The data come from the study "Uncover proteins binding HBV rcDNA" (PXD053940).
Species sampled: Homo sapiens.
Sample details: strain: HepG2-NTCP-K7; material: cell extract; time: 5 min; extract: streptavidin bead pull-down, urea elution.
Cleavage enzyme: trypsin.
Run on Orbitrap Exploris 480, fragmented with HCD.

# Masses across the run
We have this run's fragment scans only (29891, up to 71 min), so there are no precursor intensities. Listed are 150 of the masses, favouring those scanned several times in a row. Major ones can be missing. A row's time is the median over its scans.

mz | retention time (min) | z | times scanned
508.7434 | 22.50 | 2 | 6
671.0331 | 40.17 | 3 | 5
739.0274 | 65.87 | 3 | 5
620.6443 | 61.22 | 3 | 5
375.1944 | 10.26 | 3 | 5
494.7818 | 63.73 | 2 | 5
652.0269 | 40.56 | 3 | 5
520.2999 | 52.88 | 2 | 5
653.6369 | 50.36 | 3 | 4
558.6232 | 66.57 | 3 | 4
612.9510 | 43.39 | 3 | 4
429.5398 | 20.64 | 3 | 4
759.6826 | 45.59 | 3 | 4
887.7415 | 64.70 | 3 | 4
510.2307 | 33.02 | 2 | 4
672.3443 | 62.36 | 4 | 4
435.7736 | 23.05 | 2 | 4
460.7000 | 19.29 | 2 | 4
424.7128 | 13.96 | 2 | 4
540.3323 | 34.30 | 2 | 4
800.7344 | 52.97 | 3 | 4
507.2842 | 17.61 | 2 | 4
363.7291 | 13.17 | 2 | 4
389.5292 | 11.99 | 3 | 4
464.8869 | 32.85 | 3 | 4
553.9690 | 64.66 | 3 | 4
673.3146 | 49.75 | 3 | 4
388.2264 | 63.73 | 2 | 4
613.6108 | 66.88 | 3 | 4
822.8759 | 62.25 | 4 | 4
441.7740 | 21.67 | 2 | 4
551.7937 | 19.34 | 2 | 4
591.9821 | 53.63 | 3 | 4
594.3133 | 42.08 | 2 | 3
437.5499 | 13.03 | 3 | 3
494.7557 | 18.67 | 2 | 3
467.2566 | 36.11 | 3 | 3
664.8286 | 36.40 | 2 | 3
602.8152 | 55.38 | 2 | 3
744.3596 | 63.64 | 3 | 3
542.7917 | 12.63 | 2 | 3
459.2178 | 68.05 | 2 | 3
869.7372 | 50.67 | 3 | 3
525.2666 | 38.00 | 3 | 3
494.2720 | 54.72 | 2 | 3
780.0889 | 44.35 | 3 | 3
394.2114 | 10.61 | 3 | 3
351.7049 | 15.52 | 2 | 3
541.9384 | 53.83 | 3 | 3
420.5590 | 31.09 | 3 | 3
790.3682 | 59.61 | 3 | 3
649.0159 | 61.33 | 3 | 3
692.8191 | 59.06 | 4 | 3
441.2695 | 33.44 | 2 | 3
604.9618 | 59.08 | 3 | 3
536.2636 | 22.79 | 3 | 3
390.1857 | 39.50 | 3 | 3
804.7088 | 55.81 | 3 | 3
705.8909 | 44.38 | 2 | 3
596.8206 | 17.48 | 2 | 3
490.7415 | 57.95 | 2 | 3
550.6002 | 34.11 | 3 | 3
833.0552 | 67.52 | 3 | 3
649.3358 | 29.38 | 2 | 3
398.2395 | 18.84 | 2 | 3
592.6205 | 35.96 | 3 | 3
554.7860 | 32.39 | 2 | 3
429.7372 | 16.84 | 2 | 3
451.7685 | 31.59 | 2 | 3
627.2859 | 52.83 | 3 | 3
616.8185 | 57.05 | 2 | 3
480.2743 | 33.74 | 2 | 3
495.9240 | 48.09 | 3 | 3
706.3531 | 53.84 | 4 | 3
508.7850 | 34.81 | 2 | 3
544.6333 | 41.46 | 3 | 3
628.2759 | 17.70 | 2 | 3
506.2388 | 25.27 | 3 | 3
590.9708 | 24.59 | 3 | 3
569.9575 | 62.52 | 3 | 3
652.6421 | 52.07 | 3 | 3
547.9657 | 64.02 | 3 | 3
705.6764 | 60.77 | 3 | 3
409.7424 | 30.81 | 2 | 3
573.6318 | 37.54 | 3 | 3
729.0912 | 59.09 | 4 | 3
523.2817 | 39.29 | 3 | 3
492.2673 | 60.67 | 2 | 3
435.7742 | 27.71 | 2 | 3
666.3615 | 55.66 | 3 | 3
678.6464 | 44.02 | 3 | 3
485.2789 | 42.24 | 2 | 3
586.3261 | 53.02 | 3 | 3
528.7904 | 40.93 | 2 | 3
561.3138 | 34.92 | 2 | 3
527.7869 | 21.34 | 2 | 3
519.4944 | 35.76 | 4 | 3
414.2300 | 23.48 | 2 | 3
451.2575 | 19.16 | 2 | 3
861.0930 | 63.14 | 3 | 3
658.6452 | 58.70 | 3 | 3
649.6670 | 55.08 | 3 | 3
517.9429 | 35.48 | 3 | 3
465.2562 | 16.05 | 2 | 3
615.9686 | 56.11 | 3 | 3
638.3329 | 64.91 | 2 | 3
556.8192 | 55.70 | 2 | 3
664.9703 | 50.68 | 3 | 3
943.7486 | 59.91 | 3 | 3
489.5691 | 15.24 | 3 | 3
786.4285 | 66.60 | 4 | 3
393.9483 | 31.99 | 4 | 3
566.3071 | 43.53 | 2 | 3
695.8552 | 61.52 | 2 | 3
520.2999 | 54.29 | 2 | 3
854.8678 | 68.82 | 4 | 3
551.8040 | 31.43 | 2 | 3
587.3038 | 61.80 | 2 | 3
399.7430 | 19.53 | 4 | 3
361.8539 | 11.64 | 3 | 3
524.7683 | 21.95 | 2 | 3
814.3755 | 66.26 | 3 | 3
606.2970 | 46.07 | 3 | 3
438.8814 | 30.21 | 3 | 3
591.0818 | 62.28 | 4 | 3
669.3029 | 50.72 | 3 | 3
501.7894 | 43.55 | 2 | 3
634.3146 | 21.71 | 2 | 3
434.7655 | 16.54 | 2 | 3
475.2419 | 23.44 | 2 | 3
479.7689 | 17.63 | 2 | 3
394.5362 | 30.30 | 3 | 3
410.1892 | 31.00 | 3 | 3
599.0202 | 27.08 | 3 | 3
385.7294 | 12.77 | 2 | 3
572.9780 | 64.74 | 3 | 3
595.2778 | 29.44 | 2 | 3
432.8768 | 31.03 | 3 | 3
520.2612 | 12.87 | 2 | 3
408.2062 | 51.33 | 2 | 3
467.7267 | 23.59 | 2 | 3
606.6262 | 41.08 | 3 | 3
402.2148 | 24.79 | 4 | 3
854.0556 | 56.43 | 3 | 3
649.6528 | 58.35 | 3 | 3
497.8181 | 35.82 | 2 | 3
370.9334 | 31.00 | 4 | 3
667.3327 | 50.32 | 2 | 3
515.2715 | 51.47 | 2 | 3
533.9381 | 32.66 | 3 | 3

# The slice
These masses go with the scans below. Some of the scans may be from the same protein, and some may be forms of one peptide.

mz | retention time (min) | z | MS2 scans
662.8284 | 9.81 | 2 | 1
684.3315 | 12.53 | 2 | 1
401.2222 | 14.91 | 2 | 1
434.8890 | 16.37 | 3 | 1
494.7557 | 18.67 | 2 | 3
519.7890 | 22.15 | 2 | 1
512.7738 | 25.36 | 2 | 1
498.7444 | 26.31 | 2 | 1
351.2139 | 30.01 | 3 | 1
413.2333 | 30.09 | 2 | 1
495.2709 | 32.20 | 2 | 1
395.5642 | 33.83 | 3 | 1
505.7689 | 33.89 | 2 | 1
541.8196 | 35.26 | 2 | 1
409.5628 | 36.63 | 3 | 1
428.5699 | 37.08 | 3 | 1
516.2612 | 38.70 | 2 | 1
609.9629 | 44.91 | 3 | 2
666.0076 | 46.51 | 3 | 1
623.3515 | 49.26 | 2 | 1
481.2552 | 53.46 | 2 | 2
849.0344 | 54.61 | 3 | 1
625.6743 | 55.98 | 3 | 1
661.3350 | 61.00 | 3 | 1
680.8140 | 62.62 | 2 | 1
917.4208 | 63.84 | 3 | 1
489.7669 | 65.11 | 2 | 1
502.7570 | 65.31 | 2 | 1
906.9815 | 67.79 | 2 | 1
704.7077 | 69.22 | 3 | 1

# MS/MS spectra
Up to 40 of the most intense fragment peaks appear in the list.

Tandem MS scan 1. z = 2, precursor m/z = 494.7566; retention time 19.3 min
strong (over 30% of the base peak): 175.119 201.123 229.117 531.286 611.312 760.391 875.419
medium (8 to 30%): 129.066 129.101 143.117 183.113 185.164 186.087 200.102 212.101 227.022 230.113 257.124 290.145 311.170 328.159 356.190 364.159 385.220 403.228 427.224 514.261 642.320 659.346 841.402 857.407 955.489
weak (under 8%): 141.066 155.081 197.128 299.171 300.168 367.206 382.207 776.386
First choice: IDTQQLDR
Reliability: 0.99
Protein: Pericentriolar material 1 protein (PCM1, Q15154)
What each peak is:
ion	m/z
y1+	175.12
a2+	201.12
int TQ-H2O	212.10
b2+	229.12
int TQ	230.11
y2+	290.15
y3-H2O+	385.22
y3+	403.23
y4-NH3+	514.26
y4+	531.29
y5-NH3+	642.32
y5+	659.35
y6+	760.39
y7-H2O+	857.41
y7+	875.42
Probably mixed in: AGGAAVVITEPEHTK [z=3] - b2+ 129.07, b3+ 186.09, b4+ 257.12, b5+ 328.16, y5+ 611.31, y7+ 841.40

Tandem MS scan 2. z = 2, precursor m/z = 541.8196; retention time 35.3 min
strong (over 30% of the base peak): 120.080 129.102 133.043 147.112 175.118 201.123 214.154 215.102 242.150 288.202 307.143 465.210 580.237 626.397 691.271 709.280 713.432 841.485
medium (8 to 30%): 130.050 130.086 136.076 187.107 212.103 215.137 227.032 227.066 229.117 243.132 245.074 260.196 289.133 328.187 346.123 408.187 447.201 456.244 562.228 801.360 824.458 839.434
First choice: [+57.0215]-ALQSPALGLR
Reliability: 0.65
Other possibilities: something else (0.35)
Protein: Ras GTPase-activating-like protein IQGAP1 (IQGAP1, P46940), if the peptide is right
What each peak is:
ion	m/z
y1+	175.12
a2+	214.15
b2+	242.15
y2+	288.20
y6+	626.40
y7+	713.43
y8-NH3+	824.46
y8+	841.49

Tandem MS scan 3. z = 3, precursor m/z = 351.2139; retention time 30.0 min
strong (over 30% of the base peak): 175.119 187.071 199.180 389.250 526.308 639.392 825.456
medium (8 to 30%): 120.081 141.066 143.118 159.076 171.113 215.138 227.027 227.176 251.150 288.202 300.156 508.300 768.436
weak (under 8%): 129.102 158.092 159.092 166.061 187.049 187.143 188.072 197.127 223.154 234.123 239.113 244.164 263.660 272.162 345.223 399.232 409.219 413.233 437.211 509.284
First choice: LLGELHTLR
Reliability: 0.99
Protein: Pericentriolar material 1 protein (PCM1, Q15154)
What each peak is:
ion	m/z
int LG-CO	143.12
y1-NH3+	158.09
int GE-CO	159.08
int LG	171.11
y1+	175.12
int GE	187.07
int TL-CO	187.14
int GE iso1	188.07
int TL-H2O	197.13
a2+	199.18
int TL	215.14
int LH-CO	223.15
b2+	227.18
int HT	239.11
int LH	251.15
y4++	263.66
y2+	288.20
int LGE	300.16
y3+	389.25
int GELH	437.21
y4-H2O+	508.30
y4-NH3+	509.28
y4+	526.31
y5+	639.39
y6+	768.44
y7+	825.46

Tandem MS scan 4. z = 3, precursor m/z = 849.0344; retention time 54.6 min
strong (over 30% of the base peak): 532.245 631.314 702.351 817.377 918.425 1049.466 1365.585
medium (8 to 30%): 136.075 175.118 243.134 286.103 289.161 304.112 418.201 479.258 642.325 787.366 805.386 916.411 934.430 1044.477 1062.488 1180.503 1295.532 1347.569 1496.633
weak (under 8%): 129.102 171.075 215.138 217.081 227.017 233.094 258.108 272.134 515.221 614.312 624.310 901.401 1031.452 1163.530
First choice: ELVHYYEQTSDMMTDAVNENR
Reliability: 0.99
Protein: Pericentriolar material 1 protein (PCM1, Q15154)
What each peak is:
ion	m/z
imm Y	136.08
y1+	175.12
a2+	215.14
int TD	217.08
int MT	233.09
b2+	243.13
int EQ	258.11
y2-NH3+	272.13
int TSD-H2O	286.10
y2+	289.16
int TSD	304.11
y3+	418.20
b4+	479.26
y4-NH3+	515.22
y4+	532.25
b5-H2O+	624.31
y5+	631.31
b5+	642.33
y6+	702.35
b6+	805.39
y7+	817.38
y8-NH3+	901.40
b7-H2O+	916.41
y8+	918.43
b7+	934.43
y9-H2O+	1031.45
b8-H2O+	1044.48
y9+	1049.47
b8+	1062.49
b9+	1163.53
y10+	1180.50
y11+	1295.53
b11-H2O+	1347.57
b11+	1365.59
b12+	1496.63

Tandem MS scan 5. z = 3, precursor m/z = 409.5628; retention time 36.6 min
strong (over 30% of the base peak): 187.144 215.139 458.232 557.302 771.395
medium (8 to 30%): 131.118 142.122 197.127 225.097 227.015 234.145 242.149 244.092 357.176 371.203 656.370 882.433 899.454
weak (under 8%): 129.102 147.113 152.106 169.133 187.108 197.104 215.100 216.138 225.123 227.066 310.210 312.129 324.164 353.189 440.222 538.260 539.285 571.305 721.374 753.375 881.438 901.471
First choice: ITLQDVVSHSK
Reliability: 0.99
Protein: Ras GTPase-activating-like protein IQGAP1 (IQGAP1, P46940)
What each peak is:
ion	m/z
y1-H2O+	129.10
y1+	147.11
int VS	187.11
a2+	187.14
int SH-CO	197.10
b2-H2O+	197.13
int DV	215.10
b2+	215.14
int SH	225.10
y2+	234.15
int LQ	242.15
int QD	244.09
b3-H2O+	310.21
int SHS	312.13
int VSH	324.16
y3-H2O+	353.19
int LQD	357.18
y3+	371.20
y4-H2O+	440.22
y4+	458.23
y5-H2O+	539.29
y5+	557.30
b5+	571.31
y6+	656.37
y7+	771.40
y8-H2O+	881.44
y8-NH3+	882.43
y8+	899.45

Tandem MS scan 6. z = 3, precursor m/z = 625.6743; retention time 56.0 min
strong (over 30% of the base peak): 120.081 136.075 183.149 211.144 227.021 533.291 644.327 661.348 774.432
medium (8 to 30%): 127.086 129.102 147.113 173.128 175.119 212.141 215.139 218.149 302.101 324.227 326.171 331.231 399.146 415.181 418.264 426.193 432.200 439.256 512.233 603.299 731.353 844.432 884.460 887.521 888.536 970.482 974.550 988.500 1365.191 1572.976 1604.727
First choice: FFHK[+43.0058]QLGSILQDSLAK
Reliability: 0.90
Protein: Pericentriolar material 1 protein (PCM1, Q15154)
What each peak is:
ion	m/z
imm F	120.08
y1-H2O+	129.10
y1+	147.11
y2+	218.15
y3+	331.23
y4+	418.26
b3+	432.20
y5+	533.29
b4+	603.30
y6-NH3+	644.33
y6+	661.35
b5+	731.35
y7+	774.43
b6+	844.43
y8+	887.52
b8-H2O+	970.48
y9+	974.55
b8+	988.50

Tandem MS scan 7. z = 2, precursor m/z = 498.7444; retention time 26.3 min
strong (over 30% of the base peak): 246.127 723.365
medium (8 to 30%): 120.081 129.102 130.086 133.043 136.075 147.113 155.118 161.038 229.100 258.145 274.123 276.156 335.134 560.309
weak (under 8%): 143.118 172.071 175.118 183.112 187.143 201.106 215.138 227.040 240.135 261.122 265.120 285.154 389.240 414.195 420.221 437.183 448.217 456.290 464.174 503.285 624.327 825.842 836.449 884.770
First choice: C[+57.0215]LYGNIEK
Reliability: 0.99
Protein: Heterogeneous nuclear ribonucleoprotein L-like (HNRNPLL, Q8WVV9)
What each peak is:
ion	m/z
y1-H2O+	129.10
y1-NH3+	130.09
a1+	133.04
imm Y	136.08
y1+	147.11
int GN	172.07
a2+	246.13
y2-H2O+	258.15
b2+	274.12
y2+	276.16
int GNI	285.15
int YGN	335.13
y3+	389.24
int GNIE	414.20
b3+	437.18
int LYGN	448.22
y4+	503.29
y5+	560.31
y6+	723.37
y7+	836.45

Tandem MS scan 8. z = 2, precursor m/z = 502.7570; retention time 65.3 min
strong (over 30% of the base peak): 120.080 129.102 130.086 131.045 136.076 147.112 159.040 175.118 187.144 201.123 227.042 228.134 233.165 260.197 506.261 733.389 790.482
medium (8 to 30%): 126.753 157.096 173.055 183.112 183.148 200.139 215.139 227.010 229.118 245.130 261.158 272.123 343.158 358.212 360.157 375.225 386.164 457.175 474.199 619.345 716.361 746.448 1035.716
First choice: [+43.0058]-DLNLMDIK
Reliability: 0.90
Protein: Ras GTPase-activating-like protein IQGAP1 (IQGAP1, P46940) (or a close relative)
What each peak is:
ion	m/z
y1-H2O+	129.10
y1-NH3+	130.09
a1+	131.05
y1+	147.11
b1+	159.04
y2+	260.20
b2+	272.12
int LMD	360.16
y3+	375.23
b3+	386.16
int NLMD	474.20
y4+	506.26
y5+	619.35
y6-NH3+	716.36
y6+	733.39

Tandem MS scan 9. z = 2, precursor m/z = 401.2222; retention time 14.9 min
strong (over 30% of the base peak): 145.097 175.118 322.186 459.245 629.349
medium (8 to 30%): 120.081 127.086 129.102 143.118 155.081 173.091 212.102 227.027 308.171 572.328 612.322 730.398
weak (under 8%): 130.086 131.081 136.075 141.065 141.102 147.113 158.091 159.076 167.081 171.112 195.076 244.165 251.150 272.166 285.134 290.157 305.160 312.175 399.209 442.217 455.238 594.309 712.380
First choice: ATGLHFR
Reliability: 0.99
Protein: Ras GTPase-activating-like protein IQGAP1 (IQGAP1, P46940) (or a close relative)
What each peak is:
ion	m/z
imm F	120.08
int TG-CO	131.08
int TG-H2O	141.07
int GL-CO	143.12
a2+	145.10
b2-H2O+	155.08
y1-NH3+	158.09
int TG	159.08
int GL	171.11
b2+	173.09
y1+	175.12
b3-H2O+	212.10
int LH	251.15
int HF	285.13
y2-NH3+	305.16
int GLH	308.17
y2+	322.19
y3-NH3+	442.22
int GLHF	455.24
y3+	459.25
y4+	572.33
y5-NH3+	612.32
y5+	629.35
y6-H2O+	712.38
y6+	730.40

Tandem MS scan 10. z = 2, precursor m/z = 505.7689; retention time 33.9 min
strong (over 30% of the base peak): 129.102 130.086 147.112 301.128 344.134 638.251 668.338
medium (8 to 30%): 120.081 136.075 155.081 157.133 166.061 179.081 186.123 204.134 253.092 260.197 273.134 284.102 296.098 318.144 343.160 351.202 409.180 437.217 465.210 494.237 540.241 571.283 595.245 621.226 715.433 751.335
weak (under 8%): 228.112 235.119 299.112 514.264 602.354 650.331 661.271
First choice: [+43.0058]-DHINDIIK
Reliability: 0.85
Other possibilities: something else (0.15)
Protein: Ras GTPase-activating-like protein IQGAP1 (IQGAP1, P46940)
What each peak is:
ion	m/z
y1-H2O+	129.10
y1-NH3+	130.09
y1+	147.11
y2+	260.20
b2+	296.10
int IND	343.16
b3+	409.18
y5+	602.35
b5-NH3+	621.23
b5+	638.25
y6+	715.43
b6+	751.34

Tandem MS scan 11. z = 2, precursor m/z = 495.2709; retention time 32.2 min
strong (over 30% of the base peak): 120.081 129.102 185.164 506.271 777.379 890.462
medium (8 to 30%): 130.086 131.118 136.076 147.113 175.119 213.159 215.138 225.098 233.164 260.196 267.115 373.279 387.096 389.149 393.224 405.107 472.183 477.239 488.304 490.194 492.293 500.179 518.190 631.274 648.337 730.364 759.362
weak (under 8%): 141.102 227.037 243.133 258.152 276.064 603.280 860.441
First choice: VLEC[+57.0215]DIIK
Reliability: 0.99
Protein: RNA-binding protein 4 (RBM4, Q9BWF3) (or a close relative)
What each peak is:
ion	m/z
y1-H2O+	129.10
y1-NH3+	130.09
y1+	147.11
a2+	185.16
b2+	213.16
int LE-CO	215.14
int LE	243.13
y2+	260.20
int C[+57.0215]D	276.06
y3+	373.28
int EC[+57.0215]D-H2O	387.10
int C[+57.0215]DI	389.15
int EC[+57.0215]D	405.11
y4+	488.30
int LEC[+57.0215]D	518.19
y5+	648.34
y6-H2O+	759.36
y6+	777.38
y7+	890.46

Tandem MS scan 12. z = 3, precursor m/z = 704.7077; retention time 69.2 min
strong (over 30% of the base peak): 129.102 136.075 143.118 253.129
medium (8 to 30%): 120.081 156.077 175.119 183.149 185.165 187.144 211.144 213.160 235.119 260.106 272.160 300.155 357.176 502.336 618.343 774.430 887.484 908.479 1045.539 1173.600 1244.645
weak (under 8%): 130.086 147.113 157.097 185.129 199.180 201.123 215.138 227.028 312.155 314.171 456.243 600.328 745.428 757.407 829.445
First choice: [+57.0215]-LEGVLAEVAQHYQDTLIR
Reliability: 0.70
Other possibilities: something else (0.30)
Protein: Ras GTPase-activating-like protein IQGAP1 (IQGAP1, P46940), if the peptide is right
What each peak is:
ion	m/z
int GV-CO	129.10
imm Y	136.08
a1+	143.12
int GV	157.10
y1+	175.12
int LA	185.13
int VL-CO	185.17
int TL-CO	187.14
int VL	213.16
int TL	215.14
a2+	272.16
b2+	300.16
int LAE	314.17
b3+	357.18
b4+	456.24
y4+	502.34
y5-NH3+	600.33
y6+	745.43
y7+	908.48
y8+	1045.54
y9+	1173.60
y10+	1244.65

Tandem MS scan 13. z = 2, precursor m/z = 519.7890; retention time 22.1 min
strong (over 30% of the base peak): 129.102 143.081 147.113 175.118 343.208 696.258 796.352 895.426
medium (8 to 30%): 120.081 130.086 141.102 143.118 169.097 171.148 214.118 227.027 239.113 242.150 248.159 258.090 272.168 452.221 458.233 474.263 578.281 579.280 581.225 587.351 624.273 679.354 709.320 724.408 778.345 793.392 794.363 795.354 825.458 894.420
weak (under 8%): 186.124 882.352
First choice: [+43.0058]-AVTHLNNVK
Reliability: 0.80
Other possibilities: something else (0.20)
Protein: Heterogeneous nuclear ribonucleoprotein L-like (HNRNPLL, Q8WVV9), if the peptide is right
What each peak is:
ion	m/z
y1-H2O+	129.10
y1-NH3+	130.09
y1+	147.11
a2+	186.12
b2+	214.12
b4+	452.22
y4+	474.26
y5+	587.35
b6+	679.35
y6+	724.41
b7+	793.39
y7+	825.46

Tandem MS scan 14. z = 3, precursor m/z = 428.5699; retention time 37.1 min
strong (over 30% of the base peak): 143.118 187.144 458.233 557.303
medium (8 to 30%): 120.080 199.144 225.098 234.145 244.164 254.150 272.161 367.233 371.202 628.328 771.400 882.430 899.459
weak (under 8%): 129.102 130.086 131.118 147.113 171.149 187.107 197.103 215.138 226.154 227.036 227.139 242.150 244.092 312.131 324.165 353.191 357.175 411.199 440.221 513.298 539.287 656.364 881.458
Against scan 5, the neutral mass is about 57.02 Da heavier. The peaks in common include that scan's y1+, y2+, y3+, y4+, y5+, y6+, y7+ and y8+. Moved by the same mass: that scan's b2+ to 272.16, b5+ to 628.33.
First choice: [+57.0215]-ITLQDVVSHSK
Reliability: 0.75
Other possibilities: something else (0.25)
Protein: Ras GTPase-activating-like protein IQGAP1 (IQGAP1, P46940), if the peptide is right
What each peak is:
ion	m/z
y1-H2O+	129.10
y1-NH3+	130.09
a1+	143.12
y1+	147.11
int VV-CO	171.15
int VS	187.11
int TL-CO	187.14
int SH-CO	197.10
int VV	199.14
int TL	215.14
int SH	225.10
y2+	234.15
int LQ	242.15
int QD	244.09
a2+	244.16
b2-H2O+	254.15
b2+	272.16
int SHS	312.13
int VSH	324.17
y3-H2O+	353.19
int LQD	357.18
b3-H2O+	367.23
y3+	371.20
int VSHS	411.20
y4-H2O+	440.22
y4+	458.23
b4+	513.30
y5-H2O+	539.29
y5+	557.30
b5+	628.33
y6+	656.36
y7+	771.40
y8-H2O+	881.46
y8-NH3+	882.43
y8+	899.46

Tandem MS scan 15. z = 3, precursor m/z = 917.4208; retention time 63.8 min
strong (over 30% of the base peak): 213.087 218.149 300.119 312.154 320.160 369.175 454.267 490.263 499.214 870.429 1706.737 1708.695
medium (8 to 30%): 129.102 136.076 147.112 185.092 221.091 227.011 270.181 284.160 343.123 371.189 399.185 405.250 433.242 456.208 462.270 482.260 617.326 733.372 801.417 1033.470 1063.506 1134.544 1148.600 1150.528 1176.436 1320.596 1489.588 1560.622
First choice: no peptide assigned

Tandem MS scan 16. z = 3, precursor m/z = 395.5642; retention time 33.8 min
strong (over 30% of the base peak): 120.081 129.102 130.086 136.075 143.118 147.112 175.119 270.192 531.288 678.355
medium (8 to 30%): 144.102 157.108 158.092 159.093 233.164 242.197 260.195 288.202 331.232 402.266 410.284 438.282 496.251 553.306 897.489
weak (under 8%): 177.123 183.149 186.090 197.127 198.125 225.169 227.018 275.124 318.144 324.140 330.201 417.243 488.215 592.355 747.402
First choice: RIPADT[-18.0106]FAALK
Reliability: 0.85
Other possibilities: something else (0.15)
Protein: Ras GTPase-activating-like protein IQGAP1 (IQGAP1, P46940)
What each peak is:
ion	m/z
imm F	120.08
y1-H2O+	129.10
y1-NH3+	130.09
y1+	147.11
b3-H2O++	175.12
a2+	242.20
y2+	260.20
b2+	270.19
y3+	331.23
y4+	402.27
a4+	410.28
b4+	438.28
b5+	553.31
y7+	747.40
y9-H2O+	897.49

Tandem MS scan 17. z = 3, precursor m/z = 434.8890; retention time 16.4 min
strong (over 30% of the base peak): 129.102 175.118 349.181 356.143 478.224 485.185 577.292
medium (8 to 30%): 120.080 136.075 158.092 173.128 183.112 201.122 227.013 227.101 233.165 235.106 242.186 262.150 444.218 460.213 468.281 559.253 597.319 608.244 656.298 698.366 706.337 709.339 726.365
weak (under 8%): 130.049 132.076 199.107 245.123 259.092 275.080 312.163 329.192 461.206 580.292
First choice: KLPEEEVESSR
Reliability: 0.99
Protein: Pericentriolar material 1 protein (PCM1, Q15154)
What each peak is:
ion	m/z
y1-NH3+	158.09
y1+	175.12
int PE-CO	199.11
int PE	227.10
b2+	242.19
y2-NH3+	245.12
int EE	259.09
y2+	262.15
y3+	349.18
int PEE	356.14
y4-H2O+	460.21
b4+	468.28
y4+	478.22
int PEEE	485.19
y5+	577.29
b5-NH3+	580.29
b5+	597.32
a6+	698.37
y6+	706.34
b6-NH3+	709.34
b6+	726.37

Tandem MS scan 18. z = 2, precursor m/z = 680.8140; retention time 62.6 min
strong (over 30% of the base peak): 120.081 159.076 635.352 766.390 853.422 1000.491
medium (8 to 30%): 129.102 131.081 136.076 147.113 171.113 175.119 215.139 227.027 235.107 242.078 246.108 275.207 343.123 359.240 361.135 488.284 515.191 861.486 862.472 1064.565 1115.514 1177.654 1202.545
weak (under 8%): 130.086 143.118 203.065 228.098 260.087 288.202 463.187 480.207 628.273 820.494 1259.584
First choice: TGSDFSMFEALR
Reliability: 0.99
Protein: Pericentriolar material 1 protein (PCM1, Q15154)
What each peak is:
ion	m/z
imm F	120.08
a2+	131.08
b2+	159.08
y1+	175.12
int SD	203.07
b3-H2O+	228.10
int FS	235.11
int GSD-H2O	242.08
b3+	246.11
int GSD	260.09
y2+	288.20
b4-H2O+	343.12
y3+	359.24
b4+	361.14
y4+	488.28
y5+	635.35
y6+	766.39
y7+	853.42
y8+	1000.49
y9+	1115.51
y10+	1202.55
y11+	1259.58

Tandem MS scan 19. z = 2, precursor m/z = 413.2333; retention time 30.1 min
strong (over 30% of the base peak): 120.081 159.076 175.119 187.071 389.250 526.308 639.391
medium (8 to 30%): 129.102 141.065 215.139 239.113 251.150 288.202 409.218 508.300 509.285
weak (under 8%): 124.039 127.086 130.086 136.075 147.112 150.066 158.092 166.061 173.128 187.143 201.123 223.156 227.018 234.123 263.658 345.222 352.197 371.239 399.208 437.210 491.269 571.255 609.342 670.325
Compared with scan 3, the neutral mass is about 226.17 Da lighter. The peaks in common include scan 3's y1+, y2+, y3+, y4+, y4++ and y5+.
First choice: GELHTLR
Reliability: 0.99
Protein: Pericentriolar material 1 protein (PCM1, Q15154) (or a close relative)
What each peak is:
ion	m/z
y1-NH3+	158.09
a2+	159.08
y1+	175.12
b2+	187.07
int TL-CO	187.14
int TL	215.14
int LH-CO	223.16
int HT	239.11
int LH	251.15
y4++	263.66
y2+	288.20
int LHT	352.20
y3-H2O+	371.24
y3+	389.25
a4+	409.22
b4+	437.21
y4-H2O+	508.30
y4-NH3+	509.29
y4+	526.31
y5+	639.39

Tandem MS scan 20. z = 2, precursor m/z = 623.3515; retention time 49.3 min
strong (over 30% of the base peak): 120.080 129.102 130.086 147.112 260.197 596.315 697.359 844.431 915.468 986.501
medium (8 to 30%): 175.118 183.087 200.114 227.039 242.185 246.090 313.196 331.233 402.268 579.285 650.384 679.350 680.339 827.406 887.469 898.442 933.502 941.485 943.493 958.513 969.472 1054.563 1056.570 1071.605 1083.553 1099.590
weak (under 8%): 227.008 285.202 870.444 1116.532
Compared with scan 16, the neutral mass is about 61.02 Da heavier. The peaks in common include that scan's y1+, y2+, y3+ and y4+.
First choice: [+43.0058]-RIPADTFAALK
Reliability: 0.90
Protein: Ras GTPase-activating-like protein IQGAP1 (IQGAP1, P46940)
What each peak is:
ion	m/z
imm F	120.08
y1-H2O+	129.10
y1-NH3+	130.09
y1+	147.11
b1+	200.11
y2-H2O+	242.19
y2+	260.20
a2+	285.20
b2+	313.20
y3+	331.23
y4+	402.27
b5-NH3+	579.29
b5+	596.32
y6+	650.38
b6-H2O+	679.35
b6-NH3+	680.34
b6+	697.36
b7-NH3+	827.41
b7+	844.43
a8+	887.47
b8-NH3+	898.44
b8+	915.47
y9+	933.50
a9+	958.51
b9-NH3+	969.47
b9+	986.50
b10+	1099.59

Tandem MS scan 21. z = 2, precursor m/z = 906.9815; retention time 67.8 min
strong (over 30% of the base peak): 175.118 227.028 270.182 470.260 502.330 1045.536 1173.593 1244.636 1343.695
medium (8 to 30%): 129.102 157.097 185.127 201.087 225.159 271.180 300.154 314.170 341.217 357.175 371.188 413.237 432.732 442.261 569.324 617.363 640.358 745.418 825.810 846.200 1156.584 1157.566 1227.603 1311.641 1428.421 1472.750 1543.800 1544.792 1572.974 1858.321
First choice: GVLAEVAQHYQDTLIR
Reliability: 0.99
Protein: Ras GTPase-activating-like protein IQGAP1 (IQGAP1, P46940)
What each peak is:
ion	m/z
a2+	129.10
b2+	157.10
y1+	175.12
int LA	185.13
int AE	201.09
b3+	270.18
y2-NH3+	271.18
int AEV	300.15
int LAE	314.17
b4+	341.22
int VLAE	413.24
a5+	442.26
b5+	470.26
y4+	502.33
b6+	569.32
y5+	617.36
b7+	640.36
y6+	745.42
y8+	1045.54
y9-NH3+	1156.58
y9+	1173.59
y10-NH3+	1227.60
y10+	1244.64
b12+	1311.64
y11+	1343.70
y12+	1472.75
y13+	1543.80
y13+ iso1	1544.79

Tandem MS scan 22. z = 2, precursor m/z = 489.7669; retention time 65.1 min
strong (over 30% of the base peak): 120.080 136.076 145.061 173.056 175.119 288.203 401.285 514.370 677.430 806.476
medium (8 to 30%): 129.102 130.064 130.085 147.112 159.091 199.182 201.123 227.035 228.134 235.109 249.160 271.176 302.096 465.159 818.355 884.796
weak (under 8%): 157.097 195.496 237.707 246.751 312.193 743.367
First choice: [+43.0058]-EEYLLLR
Reliability: 0.90
Protein: Ras GTPase-activating-like protein IQGAP1 (IQGAP1, P46940)
What each peak is:
ion	m/z
imm Y	136.08
a1+	145.06
b1+	173.06
y1+	175.12
y2-NH3+	271.18
y2+	288.20
b2+	302.10
y3+	401.29
b3+	465.16
y4+	514.37
y5+	677.43
y6+	806.48

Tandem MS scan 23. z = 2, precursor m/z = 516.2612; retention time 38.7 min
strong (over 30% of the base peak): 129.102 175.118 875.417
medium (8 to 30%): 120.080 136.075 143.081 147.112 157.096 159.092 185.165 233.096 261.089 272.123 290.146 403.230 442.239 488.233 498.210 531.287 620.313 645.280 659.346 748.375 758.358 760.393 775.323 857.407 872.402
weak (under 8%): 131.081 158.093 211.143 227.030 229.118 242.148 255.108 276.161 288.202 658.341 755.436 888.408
Relative to scan 1, this peptide measures about 43.01 Da heavier. The peaks in common include that scan's y1+, y2+, y3+, y4+, y5+, y6+ and y7+. Moved by the same mass: that scan's b2+ to 272.12.
First choice: [+43.0058]-IDTQQLDR
Reliability: 0.85
Other possibilities: something else (0.15)
Protein: Pericentriolar material 1 protein (PCM1, Q15154)
What each peak is:
ion	m/z
a1+	129.10
b1+	157.10
y1-NH3+	158.09
y1+	175.12
int LD	229.12
int QL	242.15
b2+	272.12
y2+	290.15
y3+	403.23
y4+	531.29
y5+	659.35
y6+	760.39
y7+	875.42

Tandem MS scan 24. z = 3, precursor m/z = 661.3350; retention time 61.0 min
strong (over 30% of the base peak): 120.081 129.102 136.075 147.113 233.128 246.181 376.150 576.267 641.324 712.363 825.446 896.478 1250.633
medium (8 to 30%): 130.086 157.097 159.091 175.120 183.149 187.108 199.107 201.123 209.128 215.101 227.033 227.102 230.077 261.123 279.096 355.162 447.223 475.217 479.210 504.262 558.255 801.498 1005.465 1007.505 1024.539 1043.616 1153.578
First choice: [+43.0058]-LPYDVTPEQALAHEEVK
Reliability: 0.90
Protein: Ras GTPase-activating-like protein IQGAP1 (IQGAP1, P46940)
What each peak is:
ion	m/z
a1+	129.10
y1-NH3+	130.09
imm Y	136.08
y1+	147.11
b1+	157.10
int DV-CO	187.11
int TP	199.11
int VT	201.12
int DV	215.10
int PE	227.10
int PY-CO	233.13
y2+	246.18
int PY	261.12
int YD	279.10
int PEQ	355.16
int PYD	376.15
int PYDV	475.22
int YDVT	479.21
y4+	504.26
int PYDVT	576.27
y5+	641.32
y6+	712.36
y7+	825.45
y8+	896.48
y9-NH3+	1007.51
y9+	1024.54
y10+	1153.58
y11+	1250.63

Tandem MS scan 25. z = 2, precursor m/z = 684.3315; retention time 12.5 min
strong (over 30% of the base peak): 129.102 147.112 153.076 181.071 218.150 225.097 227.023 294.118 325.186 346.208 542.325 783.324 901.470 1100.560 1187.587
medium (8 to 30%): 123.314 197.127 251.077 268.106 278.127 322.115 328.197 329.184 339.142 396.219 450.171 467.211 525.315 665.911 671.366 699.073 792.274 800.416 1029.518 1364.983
First choice: [+43.0058]-HSAQTEEPVQAK
Reliability: 0.90
Protein: Pericentriolar material 1 protein (PCM1, Q15154)
What each peak is:
ion	m/z
y1-H2O+	129.10
y1+	147.11
a1+	153.08
b1+	181.07
int PV	197.13
y2+	218.15
b2+	268.11
int PVQ	325.19
y3-H2O+	328.20
y3-NH3+	329.18
b3+	339.14
y3+	346.21
b4-NH3+	450.17
y5+	542.33
y6+	671.37
y7+	800.42
y8+	901.47
y9+	1029.52
y10+	1100.56
y11+	1187.59

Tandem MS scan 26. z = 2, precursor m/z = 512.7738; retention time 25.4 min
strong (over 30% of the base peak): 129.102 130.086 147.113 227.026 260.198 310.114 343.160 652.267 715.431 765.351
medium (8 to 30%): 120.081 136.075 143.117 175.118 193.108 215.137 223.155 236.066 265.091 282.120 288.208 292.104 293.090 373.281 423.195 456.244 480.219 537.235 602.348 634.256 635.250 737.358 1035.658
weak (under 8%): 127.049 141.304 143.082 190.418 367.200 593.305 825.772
Compared with scan 10, the neutral mass is about 14.01 Da heavier. Shared peaks include scan 10's y1+, y2+, y5+ and y6+. Moved by the same mass: scan 10's b2+ to 310.11, b3+ to 423.20, b5+ to 652.27, b6+ to 765.35.
First choice: [+57.0215]-DHINDIIK
Reliability: 0.50
Other possibilities: DH[+57.0215]INDIIK (0.20); something else (0.30)
The doubt is over which residue is modified.
Protein: Ras GTPase-activating-like protein IQGAP1 (IQGAP1, P46940), if the peptide is right
What each peak is, taking the likeliest candidate:
ion	m/z
y1-H2O+	129.10
y1-NH3+	130.09
y1+	147.11
y2+	260.20
a2+	282.12
b2-H2O+	292.10
b2+	310.11
int IND	343.16
y3+	373.28
b3+	423.20
int INDI	456.24
int HIND	480.22
b4+	537.24
y5+	602.35
b5-H2O+	634.26
b5-NH3+	635.25
b5+	652.27
y6+	715.43
a6+	737.36
b6+	765.35

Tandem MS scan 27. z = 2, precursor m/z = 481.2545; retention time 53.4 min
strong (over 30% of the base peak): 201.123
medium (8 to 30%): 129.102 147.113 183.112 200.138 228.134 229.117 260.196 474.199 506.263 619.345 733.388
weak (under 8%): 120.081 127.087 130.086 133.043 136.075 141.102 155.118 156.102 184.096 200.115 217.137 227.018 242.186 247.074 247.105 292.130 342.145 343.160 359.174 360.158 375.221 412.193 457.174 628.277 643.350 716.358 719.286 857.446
Compared with scan 8, the neutral mass is about 43.00 Da lighter. Recurring here: that scan's y1+, y2+, y3+, y4+, y5+ and y6+. Shifted by that mass: that scan's b2+ to 229.12, b3+ to 343.16.
First choice: DLNLMDIK
Reliability: 0.70
Other possibilities: DLNIMDIK (0.30)
Mass alone cannot separate the I and L versions.
Protein: Ras GTPase-activating-like protein IQGAP1 (IQGAP1, P46940) (or a close relative)
What each peak is, taking the likeliest candidate:
ion	m/z
y1-H2O+	129.10
y1-NH3+	130.09
y1+	147.11
int LN-CO	200.14
a2+	201.12
int LN	228.13
b2+	229.12
y2-H2O+	242.19
int MD	247.07
y2+	260.20
b3+	343.16
int NLM	359.17
int LMD	360.16
y3+	375.22
int NLMD	474.20
y4+	506.26
y5+	619.35
y6-NH3+	716.36
y6+	733.39

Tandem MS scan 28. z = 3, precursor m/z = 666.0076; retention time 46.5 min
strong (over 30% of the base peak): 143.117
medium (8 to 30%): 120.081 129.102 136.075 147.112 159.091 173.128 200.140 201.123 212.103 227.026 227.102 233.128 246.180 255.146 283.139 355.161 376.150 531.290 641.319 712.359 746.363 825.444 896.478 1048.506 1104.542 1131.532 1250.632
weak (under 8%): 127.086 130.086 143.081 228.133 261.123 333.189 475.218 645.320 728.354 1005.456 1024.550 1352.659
Compared with scan 24, this peptide measures about 14.02 Da heavier. The peaks in common include that scan's y1+, y2+, y5+, y6+, y7+, y8+, y9+ and y11+.
First choice: [+57.0215]-LPYDVTPEQALAHEEVK
Reliability: 0.70
Other possibilities: something else (0.30)
Protein: Ras GTPase-activating-like protein IQGAP1 (IQGAP1, P46940), if the peptide is right
What each peak is:
ion	m/z
y1-H2O+	129.10
y1-NH3+	130.09
imm Y	136.08
a1+	143.12
y1+	147.11
int VT-CO	173.13
int VT	201.12
int PE	227.10
int PY-CO	233.13
y2+	246.18
int PY	261.12
int PEQ	355.16
int PYD	376.15
int PYDV	475.22
y5+	641.32
b5+	645.32
y6+	712.36
b6-H2O+	728.35
b6+	746.36
y7+	825.44
y8+	896.48
y9+	1024.55
y11+	1250.63

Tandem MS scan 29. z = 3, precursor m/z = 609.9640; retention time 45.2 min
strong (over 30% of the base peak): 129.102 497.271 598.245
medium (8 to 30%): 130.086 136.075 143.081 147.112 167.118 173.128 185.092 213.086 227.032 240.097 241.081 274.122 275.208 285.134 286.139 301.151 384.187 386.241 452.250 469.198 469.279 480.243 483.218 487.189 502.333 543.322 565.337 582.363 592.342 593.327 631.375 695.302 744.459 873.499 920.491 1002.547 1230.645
First choice: DPQQEPMEEIENLKK
Reliability: 0.99
Protein: Pericentriolar material 1 protein (PCM1, Q15154)
What each peak is:
ion	m/z
y1-H2O+	129.10
y1-NH3+	130.09
y1+	147.11
a2+	185.09
b2+	213.09
y2+	275.21
b4+	469.20
int PQQE	483.22
y4+	502.33
b5+	598.25
y5+	631.38
b6+	695.30
y6+	744.46
y7+	873.50
y8+	1002.55
y10+	1230.65

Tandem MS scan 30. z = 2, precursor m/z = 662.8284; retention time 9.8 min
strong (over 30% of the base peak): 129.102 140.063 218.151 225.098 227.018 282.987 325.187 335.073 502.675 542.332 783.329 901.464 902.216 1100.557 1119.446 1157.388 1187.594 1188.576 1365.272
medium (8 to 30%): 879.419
Relative to scan 25, the neutral mass is about 43.01 Da lighter. The peaks in common include that scan's y2+, y5+, y8+, y10+ and y11+. Moved by the same mass: scan 25's b2+ to 225.10.
First choice: HSAQTEEPVQAK
Reliability: 0.90
Protein: Pericentriolar material 1 protein (PCM1, Q15154)
What each peak is:
ion	m/z
y1-H2O+	129.10
y2+	218.15
b2+	225.10
int PVQ	325.19
y5+	542.33
b7+	783.33
y8+	901.46
y10+	1100.56
y11+	1187.59

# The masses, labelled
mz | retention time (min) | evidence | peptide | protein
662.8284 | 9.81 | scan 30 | HSAQTEEPVQAK | PCM1
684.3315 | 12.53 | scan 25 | [+43.0058]-HSAQTEEPVQAK | PCM1
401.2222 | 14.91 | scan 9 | ATGLHFR | IQGAP1 (or a close relative)
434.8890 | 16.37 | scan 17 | KLPEEEVESSR | PCM1
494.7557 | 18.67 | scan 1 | IDTQQLDR | PCM1
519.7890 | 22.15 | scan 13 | [+43.0058]-AVTHLNNVK (uncertain) | HNRNPLL, if the peptide is right
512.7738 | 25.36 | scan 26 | [+57.0215]-DHINDIIK (uncertain) | IQGAP1, if the peptide is right
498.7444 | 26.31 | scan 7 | C[+57.0215]LYGNIEK | HNRNPLL
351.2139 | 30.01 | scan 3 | LLGELHTLR | PCM1
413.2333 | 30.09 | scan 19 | GELHTLR | PCM1 (or a close relative)
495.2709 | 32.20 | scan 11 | VLEC[+57.0215]DIIK | RBM4 (or a close relative)
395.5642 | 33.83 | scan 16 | RIPADT[-18.0106]FAALK | IQGAP1
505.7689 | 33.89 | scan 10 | [+43.0058]-DHINDIIK | IQGAP1
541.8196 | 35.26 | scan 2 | [+57.0215]-ALQSPALGLR (uncertain) | IQGAP1, if the peptide is right
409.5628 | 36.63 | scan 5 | ITLQDVVSHSK | IQGAP1
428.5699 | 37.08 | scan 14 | [+57.0215]-ITLQDVVSHSK (uncertain) | IQGAP1, if the peptide is right
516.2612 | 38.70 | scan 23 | [+43.0058]-IDTQQLDR | PCM1
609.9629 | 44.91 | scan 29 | DPQQEPMEEIENLKK | PCM1
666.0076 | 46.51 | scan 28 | [+57.0215]-LPYDVTPEQALAHEEVK (uncertain) | IQGAP1, if the peptide is right
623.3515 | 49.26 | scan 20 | [+43.0058]-RIPADTFAALK | IQGAP1
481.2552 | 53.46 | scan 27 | DLNLMDIK (I or L uncertain) | IQGAP1 (or a close relative)
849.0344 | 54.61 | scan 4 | ELVHYYEQTSDMMTDAVNENR | PCM1
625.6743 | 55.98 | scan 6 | FFHK[+43.0058]QLGSILQDSLAK | PCM1
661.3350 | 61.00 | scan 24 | [+43.0058]-LPYDVTPEQALAHEEVK | IQGAP1
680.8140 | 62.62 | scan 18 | TGSDFSMFEALR | PCM1
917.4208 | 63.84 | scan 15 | no label | -
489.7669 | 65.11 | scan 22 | [+43.0058]-EEYLLLR | IQGAP1
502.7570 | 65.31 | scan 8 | [+43.0058]-DLNLMDIK | IQGAP1 (or a close relative)
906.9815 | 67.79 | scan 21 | GVLAEVAQHYQDTLIR | IQGAP1
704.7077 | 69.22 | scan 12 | [+57.0215]-LEGVLAEVAQHYQDTLIR (uncertain) | IQGAP1, if the peptide is right

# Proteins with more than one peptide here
- Scans 1, 3, 4, 6, 17, 18, 19, 23, 25, 29 and 30: 9 peptides of Pericentriolar material 1 protein (PCM1, Q15154). These scans cover residues 264-278, 413-421, 505-525, 1198-1208, 1334-1345, 1371-1382, 1588-1595 and 1644-1659 of its 2024 residues. 1 of the peptides could also come from a close relative.
- Scans 5, 8, 9, 10, 16, 20, 21, 22, 24 and 27: 8 peptides of Ras GTPase-activating-like protein IQGAP1 (IQGAP1, P46940). These scans cover residues 105-111, 231-241, 570-585, 834-841, 909-916, 925-935, 1018-1024 and 1112-1128 of its 1657 residues. 2 of the peptides could also come from a close relative. Scans 2, 12, 14, 26 and 28 may belong here too.